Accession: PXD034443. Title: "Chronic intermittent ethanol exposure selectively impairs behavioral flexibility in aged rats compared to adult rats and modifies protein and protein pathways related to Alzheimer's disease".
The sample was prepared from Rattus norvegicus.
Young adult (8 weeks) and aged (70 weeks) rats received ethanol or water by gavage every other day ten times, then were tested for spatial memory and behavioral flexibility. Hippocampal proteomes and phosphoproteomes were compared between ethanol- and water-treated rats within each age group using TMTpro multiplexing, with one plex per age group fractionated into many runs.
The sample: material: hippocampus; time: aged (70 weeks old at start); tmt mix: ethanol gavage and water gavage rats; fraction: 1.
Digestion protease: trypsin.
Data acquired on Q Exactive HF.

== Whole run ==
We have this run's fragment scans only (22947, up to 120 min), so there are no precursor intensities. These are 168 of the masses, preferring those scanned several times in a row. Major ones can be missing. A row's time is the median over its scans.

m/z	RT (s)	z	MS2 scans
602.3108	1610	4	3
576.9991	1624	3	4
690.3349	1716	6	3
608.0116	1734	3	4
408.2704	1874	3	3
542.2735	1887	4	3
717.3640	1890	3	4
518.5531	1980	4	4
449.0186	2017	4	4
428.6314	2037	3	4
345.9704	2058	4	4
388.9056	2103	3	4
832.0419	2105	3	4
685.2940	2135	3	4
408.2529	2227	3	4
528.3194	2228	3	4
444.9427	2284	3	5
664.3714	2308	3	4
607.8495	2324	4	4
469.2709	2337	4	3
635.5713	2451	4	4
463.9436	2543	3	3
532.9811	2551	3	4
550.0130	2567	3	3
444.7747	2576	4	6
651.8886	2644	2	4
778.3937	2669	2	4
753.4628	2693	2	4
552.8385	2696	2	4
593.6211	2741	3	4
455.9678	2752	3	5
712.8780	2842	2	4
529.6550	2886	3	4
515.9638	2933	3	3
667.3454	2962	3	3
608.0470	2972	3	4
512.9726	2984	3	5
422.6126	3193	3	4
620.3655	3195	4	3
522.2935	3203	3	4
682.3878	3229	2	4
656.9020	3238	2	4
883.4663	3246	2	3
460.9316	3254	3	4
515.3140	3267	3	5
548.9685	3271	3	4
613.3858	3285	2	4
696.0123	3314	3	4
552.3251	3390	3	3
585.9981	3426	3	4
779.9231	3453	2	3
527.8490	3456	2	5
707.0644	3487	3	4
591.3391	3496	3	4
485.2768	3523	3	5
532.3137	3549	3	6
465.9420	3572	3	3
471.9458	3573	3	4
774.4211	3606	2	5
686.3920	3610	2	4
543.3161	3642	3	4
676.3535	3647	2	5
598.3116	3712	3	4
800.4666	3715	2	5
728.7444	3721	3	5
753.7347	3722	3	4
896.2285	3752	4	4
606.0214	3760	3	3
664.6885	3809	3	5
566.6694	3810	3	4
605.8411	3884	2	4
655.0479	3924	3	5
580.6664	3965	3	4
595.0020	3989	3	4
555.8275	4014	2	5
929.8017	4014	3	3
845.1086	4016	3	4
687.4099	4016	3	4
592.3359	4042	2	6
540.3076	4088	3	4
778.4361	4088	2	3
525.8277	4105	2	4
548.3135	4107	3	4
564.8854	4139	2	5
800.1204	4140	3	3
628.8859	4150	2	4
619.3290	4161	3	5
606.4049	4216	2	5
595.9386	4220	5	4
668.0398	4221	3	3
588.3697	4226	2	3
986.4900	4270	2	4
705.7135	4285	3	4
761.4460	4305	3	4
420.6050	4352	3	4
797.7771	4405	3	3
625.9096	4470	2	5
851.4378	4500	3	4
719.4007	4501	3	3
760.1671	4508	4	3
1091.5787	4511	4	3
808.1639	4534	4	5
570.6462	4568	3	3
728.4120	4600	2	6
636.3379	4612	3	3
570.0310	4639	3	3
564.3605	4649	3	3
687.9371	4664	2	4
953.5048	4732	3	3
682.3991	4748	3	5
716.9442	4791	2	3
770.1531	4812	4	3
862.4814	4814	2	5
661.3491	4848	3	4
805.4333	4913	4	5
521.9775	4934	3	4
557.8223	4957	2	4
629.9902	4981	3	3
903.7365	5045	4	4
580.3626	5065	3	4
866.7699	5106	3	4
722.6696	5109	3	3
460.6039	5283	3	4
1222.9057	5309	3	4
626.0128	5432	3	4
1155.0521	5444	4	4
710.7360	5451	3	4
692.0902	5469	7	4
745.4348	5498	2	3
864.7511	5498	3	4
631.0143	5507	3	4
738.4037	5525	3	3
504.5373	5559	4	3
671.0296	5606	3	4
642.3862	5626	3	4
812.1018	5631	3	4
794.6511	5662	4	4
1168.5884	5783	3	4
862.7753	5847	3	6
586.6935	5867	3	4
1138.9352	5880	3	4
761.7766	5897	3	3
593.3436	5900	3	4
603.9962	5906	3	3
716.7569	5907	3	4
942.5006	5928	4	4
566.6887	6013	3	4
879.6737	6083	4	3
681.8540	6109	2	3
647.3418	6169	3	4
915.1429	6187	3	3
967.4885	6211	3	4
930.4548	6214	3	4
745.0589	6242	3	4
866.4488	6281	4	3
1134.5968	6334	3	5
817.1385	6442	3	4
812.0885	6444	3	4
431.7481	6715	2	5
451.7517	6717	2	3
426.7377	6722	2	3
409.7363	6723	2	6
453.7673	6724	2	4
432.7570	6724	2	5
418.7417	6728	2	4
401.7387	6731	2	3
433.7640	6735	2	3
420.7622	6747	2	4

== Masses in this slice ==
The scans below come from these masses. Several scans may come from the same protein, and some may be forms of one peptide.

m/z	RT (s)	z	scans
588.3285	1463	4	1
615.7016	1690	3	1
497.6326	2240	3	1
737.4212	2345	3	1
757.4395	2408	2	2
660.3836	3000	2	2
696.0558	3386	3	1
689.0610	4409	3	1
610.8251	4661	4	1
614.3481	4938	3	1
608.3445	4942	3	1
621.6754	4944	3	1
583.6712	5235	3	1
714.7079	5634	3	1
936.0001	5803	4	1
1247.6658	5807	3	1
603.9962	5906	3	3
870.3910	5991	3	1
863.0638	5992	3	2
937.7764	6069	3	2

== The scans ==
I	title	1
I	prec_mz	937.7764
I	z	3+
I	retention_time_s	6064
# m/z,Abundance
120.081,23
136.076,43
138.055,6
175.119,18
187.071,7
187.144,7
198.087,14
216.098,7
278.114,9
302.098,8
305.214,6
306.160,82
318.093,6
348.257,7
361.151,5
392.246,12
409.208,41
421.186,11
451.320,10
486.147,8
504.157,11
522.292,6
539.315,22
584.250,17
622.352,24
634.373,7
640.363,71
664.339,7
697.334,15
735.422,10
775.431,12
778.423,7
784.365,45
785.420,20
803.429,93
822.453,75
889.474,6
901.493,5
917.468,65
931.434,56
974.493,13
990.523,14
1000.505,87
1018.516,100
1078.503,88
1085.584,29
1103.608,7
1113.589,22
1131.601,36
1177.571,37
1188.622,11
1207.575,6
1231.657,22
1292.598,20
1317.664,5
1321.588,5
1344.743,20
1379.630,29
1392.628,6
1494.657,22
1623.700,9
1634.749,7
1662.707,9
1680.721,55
Best candidate: (+304.21)-SFTYNTIGEDSDVFFSLYDMR (prob. 99%)
Fragment annotation: 1018.516 b6 | 803.429 b4 | 1078.503 y8 | 1000.505 b6-H2O | 306.160 y2 | 640.363 b3 | 917.468 b5 | 931.434 y7 | 1680.721 y14 | 784.365 y6 | 136.076 imm. Y | 1177.571 y9 | 1131.601 b7 | 1379.630 y11 | 622.352 b3-H2O | 120.081 imm. F | 1113.589 b7-H2O | 1494.657 y12 | 539.315 b2 | 785.420 b4-H2O | 1292.598 y10 | 175.119 y1 | 584.250 y4 | 697.334 y5 | 198.087 int. NT-H2O | 990.523 a6 | 392.246 b1 | 775.431 a4 | 1188.622 b8 | 421.186 y3 | 1662.707 y14-H2O | 278.114 int. YN | 1623.700 y13 | 302.098 int. GED | 187.071 int. GE | 216.098 int. NT | 1103.608 a7 | 1634.749 b12 | 889.474 a5 | 318.093 int. DSD | 305.214 cleaved tag | 1317.664 b9

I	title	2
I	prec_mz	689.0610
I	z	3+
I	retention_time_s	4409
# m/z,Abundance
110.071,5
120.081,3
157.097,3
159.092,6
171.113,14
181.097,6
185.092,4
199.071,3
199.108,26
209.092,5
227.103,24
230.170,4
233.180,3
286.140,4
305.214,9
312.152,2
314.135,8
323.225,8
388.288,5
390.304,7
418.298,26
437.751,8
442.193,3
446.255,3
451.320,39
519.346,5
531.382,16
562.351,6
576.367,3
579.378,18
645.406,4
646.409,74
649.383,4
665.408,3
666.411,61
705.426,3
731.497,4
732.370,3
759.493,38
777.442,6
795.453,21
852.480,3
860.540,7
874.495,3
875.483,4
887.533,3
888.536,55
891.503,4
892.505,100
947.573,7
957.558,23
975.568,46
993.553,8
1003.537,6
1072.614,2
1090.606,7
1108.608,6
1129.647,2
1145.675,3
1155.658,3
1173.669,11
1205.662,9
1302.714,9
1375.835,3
Best candidate: (+304.21)-LIDLESPTPESQK(+304.21) (prob. 99%)
Fragment annotation: 892.505 y5 | 646.409 b3 | 666.411 y3 | 888.536 b5 | 975.568 b6 | 451.320 y1 | 759.493 b4 | 199.108 int. PT | 418.298 b1 | 227.103 int. PE | 957.558 b6-H2O | 795.453 y4 | 579.378 y2 | 531.382 b2 | 171.113 int. PT-CO | 1173.669 b8 | 305.214 cleaved tag | 437.751 y5-H2O²⁺ | 993.553 y6 | 314.135 int. ESP | 947.573 a6 | 390.304 a1 | 860.540 a5 | 1090.606 y7 | 562.351 y2-NH3 | 181.097 int. PT-H2O | 777.442 y4-H2O | 209.092 int. PE-H2O | 185.092 int. SP | 731.497 a4 | 286.140 int. SPT | 649.383 y3-NH3 | 875.483 y5-NH3 | 1155.658 b8-H2O | 1145.675 a8 | 442.193 int. PESQ | 157.097 int. SP-CO | 874.495 y5-H2O | 1072.614 b7

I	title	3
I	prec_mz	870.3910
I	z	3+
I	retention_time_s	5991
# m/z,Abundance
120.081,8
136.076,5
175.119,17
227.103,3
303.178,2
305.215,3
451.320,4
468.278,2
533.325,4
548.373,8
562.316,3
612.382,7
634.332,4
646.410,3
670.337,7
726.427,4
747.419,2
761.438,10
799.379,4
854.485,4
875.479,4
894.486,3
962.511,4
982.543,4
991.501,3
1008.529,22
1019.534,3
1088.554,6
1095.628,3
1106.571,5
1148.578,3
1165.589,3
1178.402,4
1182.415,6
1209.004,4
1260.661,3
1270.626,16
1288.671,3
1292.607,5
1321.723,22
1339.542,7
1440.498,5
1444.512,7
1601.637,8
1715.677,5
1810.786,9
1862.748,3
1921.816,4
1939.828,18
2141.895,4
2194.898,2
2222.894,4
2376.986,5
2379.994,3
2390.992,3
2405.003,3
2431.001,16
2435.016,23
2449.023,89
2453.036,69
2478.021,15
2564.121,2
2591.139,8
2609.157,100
Best candidate: (+304.21)-YSDETGNMDFDNFISC(+57.02)LVR with a sodium ion in place of a proton (+21.982 Da); the site is not settled (prob. 90%)
Fragment annotation: 2609.157 precursor | 1008.529 y8 | 1939.828 y16 | 175.119 y1 | 1270.626 y10 | 1810.786 y15 | 120.081 imm. F | 1601.637 b11 | 1339.542 b9 | 670.337 b3 | 136.076 imm. Y | 1715.677 b12 | 2141.895 y18 | 1921.816 y16-H2O | 799.379 b4 | 2222.894 b16 | 634.332 y5 | 1862.748 b13 | 894.486 y7 | 305.215 cleaved tag | 991.501 y8-NH3 | 2194.898 a16 | 468.278 b1 | 747.419 y6

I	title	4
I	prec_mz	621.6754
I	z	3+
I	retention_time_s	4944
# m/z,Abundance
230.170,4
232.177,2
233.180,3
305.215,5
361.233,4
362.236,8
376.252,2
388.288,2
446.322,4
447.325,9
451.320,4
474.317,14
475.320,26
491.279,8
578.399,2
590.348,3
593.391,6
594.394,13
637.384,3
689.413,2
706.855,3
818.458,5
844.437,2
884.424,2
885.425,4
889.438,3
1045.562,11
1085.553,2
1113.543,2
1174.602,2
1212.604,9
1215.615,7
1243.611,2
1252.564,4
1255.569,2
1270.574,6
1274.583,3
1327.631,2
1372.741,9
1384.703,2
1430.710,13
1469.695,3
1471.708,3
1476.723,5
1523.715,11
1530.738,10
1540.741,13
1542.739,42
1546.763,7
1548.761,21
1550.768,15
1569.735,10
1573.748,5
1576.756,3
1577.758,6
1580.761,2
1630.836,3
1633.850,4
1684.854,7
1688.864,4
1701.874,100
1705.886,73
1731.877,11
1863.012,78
Best candidate: unidentified

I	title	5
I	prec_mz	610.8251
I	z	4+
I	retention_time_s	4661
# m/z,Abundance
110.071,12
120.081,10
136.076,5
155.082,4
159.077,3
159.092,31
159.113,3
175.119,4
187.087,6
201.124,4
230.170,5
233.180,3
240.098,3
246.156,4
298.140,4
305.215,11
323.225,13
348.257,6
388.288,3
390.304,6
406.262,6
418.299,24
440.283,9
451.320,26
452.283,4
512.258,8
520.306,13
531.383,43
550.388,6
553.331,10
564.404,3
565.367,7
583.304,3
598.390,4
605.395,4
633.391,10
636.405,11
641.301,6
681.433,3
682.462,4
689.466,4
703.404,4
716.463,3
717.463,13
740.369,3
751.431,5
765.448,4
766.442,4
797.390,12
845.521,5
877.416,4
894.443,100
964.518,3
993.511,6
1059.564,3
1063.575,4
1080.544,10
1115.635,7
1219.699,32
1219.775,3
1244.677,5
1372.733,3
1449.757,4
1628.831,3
Best candidate: (+304.21)-ILWQGTEDLSVPGVEHEAR (prob. 99%)
Fragment annotation: 894.443 y8 | 531.383 b2 | 159.092 imm. W | 418.299 b1 | 717.463 b3 | 110.071 imm. H | 797.390 y7 | 305.215 cleaved tag | 1080.544 y10 | 512.258 y4 | 993.511 y9 | 641.301 y5 | 390.304 a1 | 845.521 b4 | 175.119 y1 | 246.156 y2 | 155.082 int. PG | 201.124 int. LS | 689.466 a3 | 877.416 y8-NH3 | 159.077 int. GT | 740.369 y6

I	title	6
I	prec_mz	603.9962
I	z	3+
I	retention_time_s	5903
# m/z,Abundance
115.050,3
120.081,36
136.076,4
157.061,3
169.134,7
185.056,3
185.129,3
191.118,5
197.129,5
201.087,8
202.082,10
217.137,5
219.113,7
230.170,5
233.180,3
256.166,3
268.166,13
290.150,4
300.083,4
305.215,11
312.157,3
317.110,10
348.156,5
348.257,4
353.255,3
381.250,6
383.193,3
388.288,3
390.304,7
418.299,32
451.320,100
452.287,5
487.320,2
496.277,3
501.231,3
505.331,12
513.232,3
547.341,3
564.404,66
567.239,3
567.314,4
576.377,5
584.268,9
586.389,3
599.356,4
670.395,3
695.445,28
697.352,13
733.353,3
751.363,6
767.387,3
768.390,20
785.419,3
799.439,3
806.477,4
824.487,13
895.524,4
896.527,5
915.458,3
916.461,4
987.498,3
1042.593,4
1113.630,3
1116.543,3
Best candidate: SNDPVALAFAEMLK(+304.21) (prob. 99%)
Fragment annotation: 451.320 y1 | 564.404 y2 | 120.081 imm. F | 695.445 y3 | 768.390 b8 | 824.487 y4 | 697.352 b7 | 268.166 int. PVA | 305.215 cleaved tag | 202.082 b2 | 317.110 b3 | 584.268 b6 | 201.087 int. AE | 169.134 int. PV-CO | 219.113 int. AF | 381.250 int. PVAL | 751.363 b8-NH3 | 197.129 int. PV | 191.118 int. AF-CO | 452.287 int. PVALA | 348.156 int. FAE | 1042.593 y6 | 300.083 b3-NH3 | 806.477 y4-H2O | 895.524 y5 | 290.150 int. AFA | 599.356 int. PVALAF | 312.157 int. DPV | 567.239 b6-NH3 | 1113.630 y7 | 513.232 b5 | 185.056 b2-NH3 | 915.458 b9 | 383.193 int. DPVA | 185.129 int. AL | 256.166 int. ALA

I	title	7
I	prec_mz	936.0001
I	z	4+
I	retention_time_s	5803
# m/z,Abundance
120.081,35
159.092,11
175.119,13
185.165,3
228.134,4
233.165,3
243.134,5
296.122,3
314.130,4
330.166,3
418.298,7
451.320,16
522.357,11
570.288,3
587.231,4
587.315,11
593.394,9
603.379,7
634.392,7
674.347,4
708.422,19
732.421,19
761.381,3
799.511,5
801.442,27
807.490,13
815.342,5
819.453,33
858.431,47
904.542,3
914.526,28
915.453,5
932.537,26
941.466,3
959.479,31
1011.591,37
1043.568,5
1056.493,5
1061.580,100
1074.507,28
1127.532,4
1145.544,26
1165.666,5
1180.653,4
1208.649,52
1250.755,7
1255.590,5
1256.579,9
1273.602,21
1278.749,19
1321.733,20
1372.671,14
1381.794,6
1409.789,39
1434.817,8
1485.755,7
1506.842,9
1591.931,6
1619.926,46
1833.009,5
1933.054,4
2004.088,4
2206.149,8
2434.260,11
Best candidate: (+304.21)-RQPIPDPGLMPLPDTASDLDWSNLVDAAK(+304.21) (prob. 99%)
Fragment annotation: 1619.926 b12 | 1409.789 b10 | 1011.591 b6 | 1278.749 b9 | 708.422 y4 | 451.320 y1 | 807.490 y5 | 2434.260 b20 | 159.092 imm. W | 522.357 y2 | 1506.842 b11 | 593.394 y3 | 2206.149 b18 | 1250.755 a9 | 1591.931 a12 | 1381.794 a10 | 799.511 b4 | 1165.666 b8 | 1933.054 b15 | 2004.088 b16 | 587.231 int. PDTASD

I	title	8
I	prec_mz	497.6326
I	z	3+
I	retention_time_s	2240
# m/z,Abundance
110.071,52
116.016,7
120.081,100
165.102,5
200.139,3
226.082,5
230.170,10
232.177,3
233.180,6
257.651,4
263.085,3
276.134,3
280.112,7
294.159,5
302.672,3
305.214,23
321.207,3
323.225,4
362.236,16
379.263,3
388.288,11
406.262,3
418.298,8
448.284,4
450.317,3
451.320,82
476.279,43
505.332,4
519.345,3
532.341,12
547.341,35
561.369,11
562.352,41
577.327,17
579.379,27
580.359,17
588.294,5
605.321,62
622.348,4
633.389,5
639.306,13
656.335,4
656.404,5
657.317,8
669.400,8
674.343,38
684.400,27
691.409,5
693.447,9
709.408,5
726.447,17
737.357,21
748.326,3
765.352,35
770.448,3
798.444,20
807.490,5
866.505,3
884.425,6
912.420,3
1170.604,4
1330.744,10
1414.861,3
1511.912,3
Best candidate: (+304.21)-GIGHLEEK(+304.21) (prob. 85%)
Fragment annotation: 451.320 y1 | 110.071 imm. H | 562.352 y2-H2O | 305.214 cleaved tag | 580.359 y2 | 362.236 b1 | 532.341 b3 | 669.400 b4 | 709.408 y3
Likely interfering peptide: (+304.21)-GNEC(+57.02)FQK(+304.21) (3+), giving 476.279 b2 | 579.379 y2 | 605.321 b3 | 726.447 y3 | 765.352 b4 | 912.420 b5

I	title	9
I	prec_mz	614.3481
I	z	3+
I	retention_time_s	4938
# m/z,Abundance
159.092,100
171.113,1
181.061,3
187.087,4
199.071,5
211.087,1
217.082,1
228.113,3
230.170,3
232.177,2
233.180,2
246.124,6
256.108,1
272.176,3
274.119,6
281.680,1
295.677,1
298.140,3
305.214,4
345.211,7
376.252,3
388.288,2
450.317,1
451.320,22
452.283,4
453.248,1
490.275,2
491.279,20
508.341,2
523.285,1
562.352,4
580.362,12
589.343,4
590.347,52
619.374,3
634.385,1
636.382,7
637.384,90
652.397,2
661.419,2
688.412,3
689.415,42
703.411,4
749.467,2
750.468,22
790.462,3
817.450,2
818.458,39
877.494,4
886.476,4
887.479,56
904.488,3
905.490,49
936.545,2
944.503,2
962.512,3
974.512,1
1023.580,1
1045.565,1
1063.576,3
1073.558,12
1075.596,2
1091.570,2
Best candidate: (+304.21)-ADVVESWIGEK(+304.21) (prob. 99%)
Fragment annotation: 159.092 imm. W | 637.384 y3 | 887.479 b6-H2O | 590.347 b3 | 905.490 b6 | 689.415 b4 | 818.458 b5 | 750.468 y4 | 451.320 y1 | 491.279 b2 | 580.362 y2 | 1073.558 b7-H2O | 274.119 int. SW | 246.124 int. SW-CO | 199.071 int. ES-H2O | 877.494 a6 | 562.352 a3 | 305.214 cleaved tag | 376.252 b1 | 619.374 y3-H2O | 1063.576 a7 | 790.462 a5 | 1091.570 b7 | 661.419 a4 | 936.545 y5 | 256.108 int. SW-H2O | 217.082 int. ES | 281.680 y2-H2O²⁺ | 1023.580 y6 | 171.113 int. IG

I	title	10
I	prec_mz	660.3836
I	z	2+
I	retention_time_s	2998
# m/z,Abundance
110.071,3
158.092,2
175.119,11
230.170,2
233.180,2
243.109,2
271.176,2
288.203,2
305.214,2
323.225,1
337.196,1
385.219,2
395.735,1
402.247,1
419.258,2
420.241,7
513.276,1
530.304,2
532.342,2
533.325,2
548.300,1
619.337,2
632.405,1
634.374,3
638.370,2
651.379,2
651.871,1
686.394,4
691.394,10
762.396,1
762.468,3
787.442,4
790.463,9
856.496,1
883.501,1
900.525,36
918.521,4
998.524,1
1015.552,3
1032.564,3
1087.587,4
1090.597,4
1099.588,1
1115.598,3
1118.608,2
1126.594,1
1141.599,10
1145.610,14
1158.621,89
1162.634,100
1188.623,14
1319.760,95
Best candidate: (+304.21)-DLTGVQNLR (prob. 99%)
Fragment annotation: 1319.760 precursor | 900.525 y8 | 175.119 y1 | 691.394 b4 | 790.463 b5 | 420.241 b1 | 787.442 y7 | 918.521 b6 | 686.394 y6 | 1032.564 b7 | 762.468 a5 | 634.374 b3 | 385.219 y3-NH3 | 533.325 b2 | 651.379 precursor-H2O²⁺ | 288.203 y2 | 158.092 y1-NH3 | 271.176 y2-NH3 | 305.214 cleaved tag | 530.304 y4 | 651.871 precursor-NH3²⁺ | 402.247 y3 | 883.501 y8-NH3 | 513.276 y4-NH3

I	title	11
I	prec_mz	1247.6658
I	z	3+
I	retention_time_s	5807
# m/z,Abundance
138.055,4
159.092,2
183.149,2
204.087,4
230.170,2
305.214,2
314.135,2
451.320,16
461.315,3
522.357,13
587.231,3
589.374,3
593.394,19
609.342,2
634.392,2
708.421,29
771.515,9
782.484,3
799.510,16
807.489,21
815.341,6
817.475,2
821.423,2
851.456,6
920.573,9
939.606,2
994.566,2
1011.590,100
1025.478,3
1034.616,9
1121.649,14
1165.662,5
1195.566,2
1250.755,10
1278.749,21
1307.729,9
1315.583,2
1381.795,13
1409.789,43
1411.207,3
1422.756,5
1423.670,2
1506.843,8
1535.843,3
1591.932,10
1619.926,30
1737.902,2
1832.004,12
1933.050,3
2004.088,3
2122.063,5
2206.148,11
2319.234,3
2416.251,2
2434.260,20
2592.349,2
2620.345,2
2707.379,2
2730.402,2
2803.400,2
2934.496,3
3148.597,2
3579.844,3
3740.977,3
The same neutral mass as scan 7, in a different charge state and at about the same time. Shared peaks include scan 7's b16, b18, b20, y1, y2, y3, y4 and y5.
Best candidate: (+304.21)-RQPIPDPGLMPLPDTASDLDWSNLVDAAK(+304.21) (prob. 99%)
Fragment annotation: 1011.590 b6 | 1409.789 b10 | 1619.926 b12 | 708.421 y4 | 1278.749 b9 | 807.489 y5 | 2434.260 b20 | 593.394 y3 | 799.510 b4 | 451.320 y1 | 1121.649 y8 | 1381.795 a10 | 522.357 y2 | 1832.004 b14 | 2206.148 b18 | 1591.932 a12 | 1250.755 a9 | 771.515 a4 | 1034.616 y7 | 1307.729 y9 | 920.573 y6 | 1506.843 b11 | 2122.063 y17 | 1165.662 b8 | 1422.756 y10 | 1535.843 y11 | 461.315 b1 | 587.231 int. PDTASD | 2004.088 b16 | 1933.050 b15 | 2319.234 b19 | 2934.496 b24 | 589.374 b2 | 782.484 b4-NH3 | 3740.977 precursor | 1411.207 b23²⁺ | 2620.345 b21 | 314.135 int. PDT | 994.566 b6-NH3 | 2592.349 a21 | 2707.379 b22 | 2803.400 b23-H2O | 609.342 int. PGLMPL | 2730.402 y23 | 159.092 imm. W | 2416.251 b20-H2O | 3148.597 b26 | 1737.902 y13 | 305.214 cleaved tag

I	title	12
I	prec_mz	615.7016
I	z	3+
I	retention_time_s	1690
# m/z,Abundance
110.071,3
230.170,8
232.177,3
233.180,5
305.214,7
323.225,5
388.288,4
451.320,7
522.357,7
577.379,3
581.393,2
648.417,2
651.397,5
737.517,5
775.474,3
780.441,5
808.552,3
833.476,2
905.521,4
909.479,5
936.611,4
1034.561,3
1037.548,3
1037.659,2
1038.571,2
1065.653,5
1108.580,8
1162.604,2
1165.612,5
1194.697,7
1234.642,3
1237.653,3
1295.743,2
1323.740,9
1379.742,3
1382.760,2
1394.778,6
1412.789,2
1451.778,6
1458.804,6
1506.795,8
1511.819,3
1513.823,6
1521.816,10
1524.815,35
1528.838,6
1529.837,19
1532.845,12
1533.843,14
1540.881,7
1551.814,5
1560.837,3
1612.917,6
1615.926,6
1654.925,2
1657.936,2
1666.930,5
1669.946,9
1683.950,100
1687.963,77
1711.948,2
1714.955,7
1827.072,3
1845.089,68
Best candidate: (+304.21)-K(+304.21)AQEEEAK(+304.21) (prob. 90%)
Fragment annotation: 1845.089 precursor | 1323.740 b6 | 1108.580 y7 | 522.357 y2 | 1194.697 b5 | 451.320 y1 | 305.214 cleaved tag | 1394.778 b7 | 1065.653 b4 | 780.441 y4 | 909.479 y5 | 651.397 y3 | 737.517 b1 | 936.611 b3 | 808.552 b2 | 1037.548 y6 | 1295.743 a6 | 1037.659 a4

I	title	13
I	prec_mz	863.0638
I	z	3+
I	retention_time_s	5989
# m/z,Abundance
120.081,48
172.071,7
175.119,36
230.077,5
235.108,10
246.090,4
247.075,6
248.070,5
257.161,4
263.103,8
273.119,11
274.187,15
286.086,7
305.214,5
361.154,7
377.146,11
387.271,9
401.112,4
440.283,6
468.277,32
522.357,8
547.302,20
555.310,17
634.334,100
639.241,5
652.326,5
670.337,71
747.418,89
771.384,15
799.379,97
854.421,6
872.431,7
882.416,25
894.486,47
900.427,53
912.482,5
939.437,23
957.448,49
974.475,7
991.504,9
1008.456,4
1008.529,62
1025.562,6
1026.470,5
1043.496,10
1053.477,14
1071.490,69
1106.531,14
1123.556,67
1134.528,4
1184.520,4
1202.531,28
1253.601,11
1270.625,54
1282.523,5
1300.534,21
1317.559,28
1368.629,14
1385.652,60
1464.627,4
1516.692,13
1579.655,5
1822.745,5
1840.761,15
Against scan 3, the neutral mass is about 21.98 Da lighter. Shared peaks include that scan's b3, b4, y1, y5, y6, y7, y8 and y10. Moved by the same mass: scan 3's b9 to 1317.559, b11 to 1579.655, b13 to 1840.761.
Best candidate: (+304.21)-YSDETGNMDFDNFISC(+57.02)LVR (prob. 99%)
Fragment annotation: 634.334 y5 | 799.379 b4 | 747.418 y6 | 670.337 b3 | 1071.490 b7 | 1123.556 y9 | 1008.529 y8 | 1385.652 y11 | 1270.625 y10 | 900.427 b5 | 957.448 b6 | 120.081 imm. F | 894.486 y7 | 175.119 y1 | 468.277 b1 | 1317.559 b9 | 1202.531 b8 | 882.416 b5-H2O | 939.437 b6-H2O | 1300.534 b9-NH3 | 547.302 y4 | 555.310 b2 | 771.384 a4 | 274.187 y2 | 1840.761 b13 | 1368.629 y11-NH3 | 1106.531 y9-NH3 | 1053.477 b7-H2O | 1516.692 y12 | 1253.601 y10-NH3 | 273.119 int. TGN | 377.146 int. FDN | 1043.496 a7 | 235.108 int. DF-CO | 991.504 y8-NH3 | 387.271 y3 | 263.103 int. DF | 872.431 a5 | 361.154 int. ISC(+57.02) | 172.071 int. GN | 247.075 int. MD | 440.283 a1 | 1579.655 b11 | 305.214 cleaved tag | 230.077 int. DN | 1822.745 b13-H2O | 248.070 int. SC(+57.02) | 652.326 b3-H2O | 246.090 int. NM | 1184.520 b8-H2O | 1464.627 b10 | 257.161 y2-NH3

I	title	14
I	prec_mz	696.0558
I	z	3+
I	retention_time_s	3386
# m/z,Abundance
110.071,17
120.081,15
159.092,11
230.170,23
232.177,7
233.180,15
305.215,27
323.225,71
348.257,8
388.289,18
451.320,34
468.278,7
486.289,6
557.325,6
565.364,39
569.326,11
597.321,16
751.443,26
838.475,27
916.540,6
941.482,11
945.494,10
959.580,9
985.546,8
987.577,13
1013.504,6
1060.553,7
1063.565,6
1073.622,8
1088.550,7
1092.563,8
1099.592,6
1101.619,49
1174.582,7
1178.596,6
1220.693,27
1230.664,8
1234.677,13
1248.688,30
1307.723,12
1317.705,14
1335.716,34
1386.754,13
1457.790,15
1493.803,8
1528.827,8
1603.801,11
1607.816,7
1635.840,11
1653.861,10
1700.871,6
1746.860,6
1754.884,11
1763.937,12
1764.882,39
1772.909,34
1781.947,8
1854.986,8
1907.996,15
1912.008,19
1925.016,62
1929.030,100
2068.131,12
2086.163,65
Best candidate: no confident match

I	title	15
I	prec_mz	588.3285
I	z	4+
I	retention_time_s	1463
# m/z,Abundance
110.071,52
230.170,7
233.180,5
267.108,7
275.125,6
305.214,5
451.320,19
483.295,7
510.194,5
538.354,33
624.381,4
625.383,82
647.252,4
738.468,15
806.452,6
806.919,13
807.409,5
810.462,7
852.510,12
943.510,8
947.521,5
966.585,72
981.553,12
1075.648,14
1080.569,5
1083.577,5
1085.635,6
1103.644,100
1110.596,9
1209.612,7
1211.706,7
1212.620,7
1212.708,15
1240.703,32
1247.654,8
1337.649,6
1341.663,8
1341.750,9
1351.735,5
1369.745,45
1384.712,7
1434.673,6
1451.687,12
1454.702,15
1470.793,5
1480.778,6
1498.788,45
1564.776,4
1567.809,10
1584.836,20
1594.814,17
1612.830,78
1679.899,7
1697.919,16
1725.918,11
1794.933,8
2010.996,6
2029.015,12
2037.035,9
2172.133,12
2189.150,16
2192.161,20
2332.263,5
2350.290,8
Best candidate: (+304.21)-K(+304.21)NN(+0.98)HHEENISSK(+304.21) (prob. 65%) or (+304.21)-K(+304.21)N(+0.98)NHHEENISSK(+304.21) (prob. 30%)
Fragment annotation, taking the likeliest candidate: 1103.644 b4 | 625.383 y3 | 1612.830 b8 | 966.585 b3 | 110.071 imm. H | 1369.745 b6 | 1498.788 b7 | 538.354 y2 | 1240.703 b5 | 1584.836 a8 | 451.320 y1 | 1594.814 b8-H2O | 1697.919 a9 | 1212.708 a5 | 738.468 y4 | 1075.648 a4 | 806.919 b8²⁺ | 852.510 y5 | 981.553 y6 | 1725.918 b9 | 1341.750 a6 | 1110.596 y7 | 1247.654 y8 | 1794.933 b10-H2O | 2350.290 precursor | 1384.712 y9 | 267.108 int. HE | 275.125 int. HH | 1085.635 b4-H2O | 1480.778 b7-H2O | 1470.793 a7 | 1351.735 b6-H2O | 305.214 cleaved tag | 510.194 int. HEEN

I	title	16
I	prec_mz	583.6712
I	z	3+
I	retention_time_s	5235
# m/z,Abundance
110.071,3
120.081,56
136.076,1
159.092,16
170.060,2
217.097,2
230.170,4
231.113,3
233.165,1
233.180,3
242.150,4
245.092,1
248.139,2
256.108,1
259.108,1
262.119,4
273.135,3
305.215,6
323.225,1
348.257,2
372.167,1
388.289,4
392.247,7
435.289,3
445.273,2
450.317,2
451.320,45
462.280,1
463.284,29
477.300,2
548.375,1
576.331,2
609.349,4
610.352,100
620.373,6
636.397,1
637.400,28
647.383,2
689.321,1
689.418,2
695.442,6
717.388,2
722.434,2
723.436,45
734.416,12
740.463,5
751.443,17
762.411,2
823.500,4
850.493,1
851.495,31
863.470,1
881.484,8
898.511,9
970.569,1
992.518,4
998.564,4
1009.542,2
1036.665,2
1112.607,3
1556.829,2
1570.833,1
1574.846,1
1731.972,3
Best candidate: (+304.21)-SAFLQFNWK(+304.21) (prob. 99%)
Fragment annotation: 610.352 b3 | 120.081 imm. F | 723.436 b4 | 451.320 y1 | 851.495 b5 | 463.284 b2 | 637.400 y2 | 751.443 y3 | 159.092 imm. W | 734.416 y3-NH3 | 898.511 y4 | 881.484 y4-NH3 | 392.247 b1 | 620.373 y2-NH3 | 695.442 a4 | 305.215 cleaved tag | 823.500 a5 | 242.150 int. LQ | 998.564 b6 | 262.119 int. FN | 1112.607 b7 | 435.289 a2 | 1009.542 y5-NH3 | 445.273 b2-H2O | 970.569 a6

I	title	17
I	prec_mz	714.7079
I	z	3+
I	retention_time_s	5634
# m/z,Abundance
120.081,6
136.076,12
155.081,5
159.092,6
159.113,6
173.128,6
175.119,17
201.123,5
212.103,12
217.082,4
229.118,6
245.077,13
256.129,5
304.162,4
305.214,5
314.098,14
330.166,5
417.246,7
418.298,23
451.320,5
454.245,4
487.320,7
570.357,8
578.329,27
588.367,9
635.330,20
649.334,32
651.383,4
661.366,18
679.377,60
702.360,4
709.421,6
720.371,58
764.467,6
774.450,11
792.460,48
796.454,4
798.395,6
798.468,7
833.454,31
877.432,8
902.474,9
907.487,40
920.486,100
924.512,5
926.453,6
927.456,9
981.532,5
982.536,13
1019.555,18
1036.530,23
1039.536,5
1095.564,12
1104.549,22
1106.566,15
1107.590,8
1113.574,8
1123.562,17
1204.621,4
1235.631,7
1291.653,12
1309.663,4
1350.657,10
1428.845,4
Best candidate: (+304.21)-LC(+57.02)TLDESVSLATMIER (prob. 99%)
Fragment annotation: 920.486 y8 | 679.377 b3 | 720.371 y6 | 792.460 b4 | 907.487 b5 | 649.334 y5 | 833.454 y7 | 578.329 b2 | 418.298 b1 | 1036.530 b6 | 1019.555 y9 | 661.366 b3-H2O | 1123.562 b7 | 175.119 y1 | 245.077 int. DE | 1291.653 b9-H2O | 1095.564 a7 | 774.450 b4-H2O | 1350.657 y12 | 902.474 y8-H2O | 417.246 y3 | 1235.631 y11 | 764.467 a4 | 173.128 int. SL-CO | 229.118 int. LD | 201.123 int. SL | 330.166 int. TLD | 305.214 cleaved tag | 304.162 y2 | 702.360 y6-H2O | 651.383 a3 | 217.082 int. ES | 1309.663 b9 | 1204.621 b8-H2O

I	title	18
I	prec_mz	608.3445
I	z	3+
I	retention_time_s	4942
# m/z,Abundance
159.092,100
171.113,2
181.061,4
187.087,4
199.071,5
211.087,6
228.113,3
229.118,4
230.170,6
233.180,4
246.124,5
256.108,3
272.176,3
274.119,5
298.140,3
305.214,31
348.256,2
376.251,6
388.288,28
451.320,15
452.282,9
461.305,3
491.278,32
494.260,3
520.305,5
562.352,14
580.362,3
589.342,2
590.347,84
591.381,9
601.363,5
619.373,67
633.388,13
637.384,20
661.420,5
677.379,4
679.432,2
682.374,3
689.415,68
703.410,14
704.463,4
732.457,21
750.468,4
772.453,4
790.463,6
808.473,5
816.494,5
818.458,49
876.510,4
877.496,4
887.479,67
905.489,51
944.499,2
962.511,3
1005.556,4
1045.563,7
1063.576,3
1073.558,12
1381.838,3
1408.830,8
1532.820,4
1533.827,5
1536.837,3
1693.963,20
Best candidate: not identified

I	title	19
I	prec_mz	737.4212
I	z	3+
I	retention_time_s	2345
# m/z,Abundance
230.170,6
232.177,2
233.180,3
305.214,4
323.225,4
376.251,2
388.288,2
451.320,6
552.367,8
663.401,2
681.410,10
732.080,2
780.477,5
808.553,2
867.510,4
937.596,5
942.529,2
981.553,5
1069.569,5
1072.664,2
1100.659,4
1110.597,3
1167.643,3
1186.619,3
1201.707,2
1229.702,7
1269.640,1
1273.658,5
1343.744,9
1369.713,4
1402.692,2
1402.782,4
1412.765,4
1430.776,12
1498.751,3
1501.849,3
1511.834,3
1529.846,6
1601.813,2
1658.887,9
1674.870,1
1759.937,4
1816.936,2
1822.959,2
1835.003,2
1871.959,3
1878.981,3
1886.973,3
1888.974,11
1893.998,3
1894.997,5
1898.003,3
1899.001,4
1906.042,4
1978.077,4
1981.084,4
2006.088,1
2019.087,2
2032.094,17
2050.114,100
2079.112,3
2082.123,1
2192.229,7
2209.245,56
Best candidate: (+304.21)-AK(+304.21)EYENSVETK(+304.21) (prob. 99%)
Fragment annotation: 1430.776 b7 | 681.410 y3 | 1343.744 b6 | 1658.887 b9 | 552.367 y2 | 1229.702 b5 | 1529.846 b8 | 451.320 y1 | 937.596 b3 | 1273.658 y8 | 780.477 y4 | 981.553 y6 | 1759.937 b10 | 305.214 cleaved tag | 867.510 y5 | 1412.765 b7-H2O | 1402.782 a7 | 1100.659 b4 | 1511.834 b8-H2O | 1501.849 a8 | 1110.597 y7 | 376.251 b1 | 1835.003 y10 | 1072.664 a4 | 663.401 y3-H2O | 1402.692 y9 | 1201.707 a5 | 808.553 b2

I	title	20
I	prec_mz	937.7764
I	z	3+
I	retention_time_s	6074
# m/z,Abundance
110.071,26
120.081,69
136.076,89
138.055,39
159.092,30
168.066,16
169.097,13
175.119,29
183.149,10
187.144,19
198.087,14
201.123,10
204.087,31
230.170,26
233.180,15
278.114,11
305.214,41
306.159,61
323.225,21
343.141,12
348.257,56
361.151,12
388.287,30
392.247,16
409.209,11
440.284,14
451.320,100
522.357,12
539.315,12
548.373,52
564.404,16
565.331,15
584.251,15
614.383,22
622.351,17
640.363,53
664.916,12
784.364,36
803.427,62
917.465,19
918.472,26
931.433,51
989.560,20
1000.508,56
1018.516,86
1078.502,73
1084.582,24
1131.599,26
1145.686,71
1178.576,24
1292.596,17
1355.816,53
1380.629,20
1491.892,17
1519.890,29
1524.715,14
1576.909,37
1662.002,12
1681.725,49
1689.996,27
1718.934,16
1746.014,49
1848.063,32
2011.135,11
Same precursor as scan 1 and at about the same time. The peaks in common include scan 1's b7, y1, y2, y4, y6, y7, y8 and y10.
Best candidate: (+304.21)-SFTYNTIGEDSDVFFSLYDMR (prob. 99%)
Fragment annotation: 136.076 imm. Y | 1018.516 b6 | 1078.502 y8 | 120.081 imm. F | 803.427 b4 | 306.159 y2 | 1000.508 b6-H2O | 640.363 b3 | 931.433 y7 | 305.214 cleaved tag | 784.364 y6 | 175.119 y1 | 1131.599 b7 | 917.465 b5 | 622.351 b3-H2O | 1292.596 y10 | 392.247 b1 | 584.251 y4 | 539.315 b2

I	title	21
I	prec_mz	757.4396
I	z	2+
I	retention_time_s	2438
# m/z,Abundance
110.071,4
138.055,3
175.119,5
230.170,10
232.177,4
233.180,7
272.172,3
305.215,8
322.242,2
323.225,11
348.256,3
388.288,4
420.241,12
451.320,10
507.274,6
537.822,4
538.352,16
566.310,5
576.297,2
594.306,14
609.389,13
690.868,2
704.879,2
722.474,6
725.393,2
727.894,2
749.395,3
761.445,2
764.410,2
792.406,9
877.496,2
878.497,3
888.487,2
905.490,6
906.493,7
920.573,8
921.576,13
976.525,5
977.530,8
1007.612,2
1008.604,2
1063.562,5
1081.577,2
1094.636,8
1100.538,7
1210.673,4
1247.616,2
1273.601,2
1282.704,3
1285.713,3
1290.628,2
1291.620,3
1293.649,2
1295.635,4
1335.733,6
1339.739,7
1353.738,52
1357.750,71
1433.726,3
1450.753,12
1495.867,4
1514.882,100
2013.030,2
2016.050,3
Best candidate: (+304.21)-DSSPTLASK(+304.21) (prob. 99%)
Fragment annotation: 538.352 y2 | 594.306 b3 | 609.389 y3 | 420.241 b1 | 451.320 y1 | 792.406 b5 | 305.215 cleaved tag | 920.573 y6 | 1094.636 y8 | 507.274 b2 | 905.490 b6 | 722.474 y4 | 976.525 b7 | 566.310 a3 | 1063.562 b8 | 576.297 b3-H2O | 877.496 a6 | 1007.612 y7 | 764.410 a5

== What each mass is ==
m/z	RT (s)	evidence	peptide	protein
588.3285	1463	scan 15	(+304.21)-K(+304.21)NN(+0.98)HHEENISSK(+304.21) (site uncertain)	Sptan1
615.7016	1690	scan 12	(+304.21)-K(+304.21)AQEEEAK(+304.21)	Scaper
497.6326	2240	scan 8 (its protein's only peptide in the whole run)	(+304.21)-GIGHLEEK(+304.21)	Cactin (rests on one peptide)
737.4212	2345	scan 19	(+304.21)-AK(+304.21)EYENSVETK(+304.21)	Scaper
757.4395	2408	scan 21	(+304.21)-DSSPTLASK(+304.21)	Sipa1l1
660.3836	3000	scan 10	(+304.21)-DLTGVQNLR	Sptan1
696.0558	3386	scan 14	unlabelled	-
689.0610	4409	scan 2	(+304.21)-LIDLESPTPESQK(+304.21)	Sipa1l1
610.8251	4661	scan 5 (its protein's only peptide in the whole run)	(+304.21)-ILWQGTEDLSVPGVEHEAR	Pde6d (rests on one peptide)
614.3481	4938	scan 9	(+304.21)-ADVVESWIGEK(+304.21)	Sptan1
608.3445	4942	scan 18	unlabelled	-
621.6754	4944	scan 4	unlabelled	-
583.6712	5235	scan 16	(+304.21)-SAFLQFNWK(+304.21)	Sptan1
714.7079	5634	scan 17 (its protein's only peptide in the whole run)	(+304.21)-LC(+57.02)TLDESVSLATMIER	Nif3l1 (rests on one peptide)
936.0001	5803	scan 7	(+304.21)-RQPIPDPGLMPLPDTASDLDWSNLVDAAK(+304.21)	Sipa1l1
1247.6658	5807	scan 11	(+304.21)-RQPIPDPGLMPLPDTASDLDWSNLVDAAK(+304.21)	Sipa1l1
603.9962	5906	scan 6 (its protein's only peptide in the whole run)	SNDPVALAFAEMLK(+304.21)	Tmod2 (rests on one peptide)
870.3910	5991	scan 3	(+304.21)-YSDETGNMDFDNFISC(+57.02)LVR with a sodium ion in place of a proton (+21.982 Da); the site is not settled	Capns1
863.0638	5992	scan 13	(+304.21)-YSDETGNMDFDNFISC(+57.02)LVR	Capns1
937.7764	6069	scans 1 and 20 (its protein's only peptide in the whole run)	(+304.21)-SFTYNTIGEDSDVFFSLYDMR	Dock3 (rests on one peptide)

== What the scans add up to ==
- Scans 2, 7, 11 and 21: 3 peptides of Signal-induced proliferation-associated 1-like protein 1 (Sipa1l1, O35412). These scans cover residues 1562-1574, 1677-1705 and 1750-1758 of its 1822 residues.
- Scans 9, 10, 15 and 16: 4 peptides of Spectrin alpha chain, non-erythrocytic 1 (Sptan1, P16086). These scans cover residues 1795-1803, 1939-1950 and 1976-1995 of its 2472 residues.
- Scans 12 and 19: 2 peptides of S-phase cyclin A-associated protein in the ER (Scaper, A0ABK0M1U7). These scans cover residues 608-615 and 876-886 of its 1392 residues.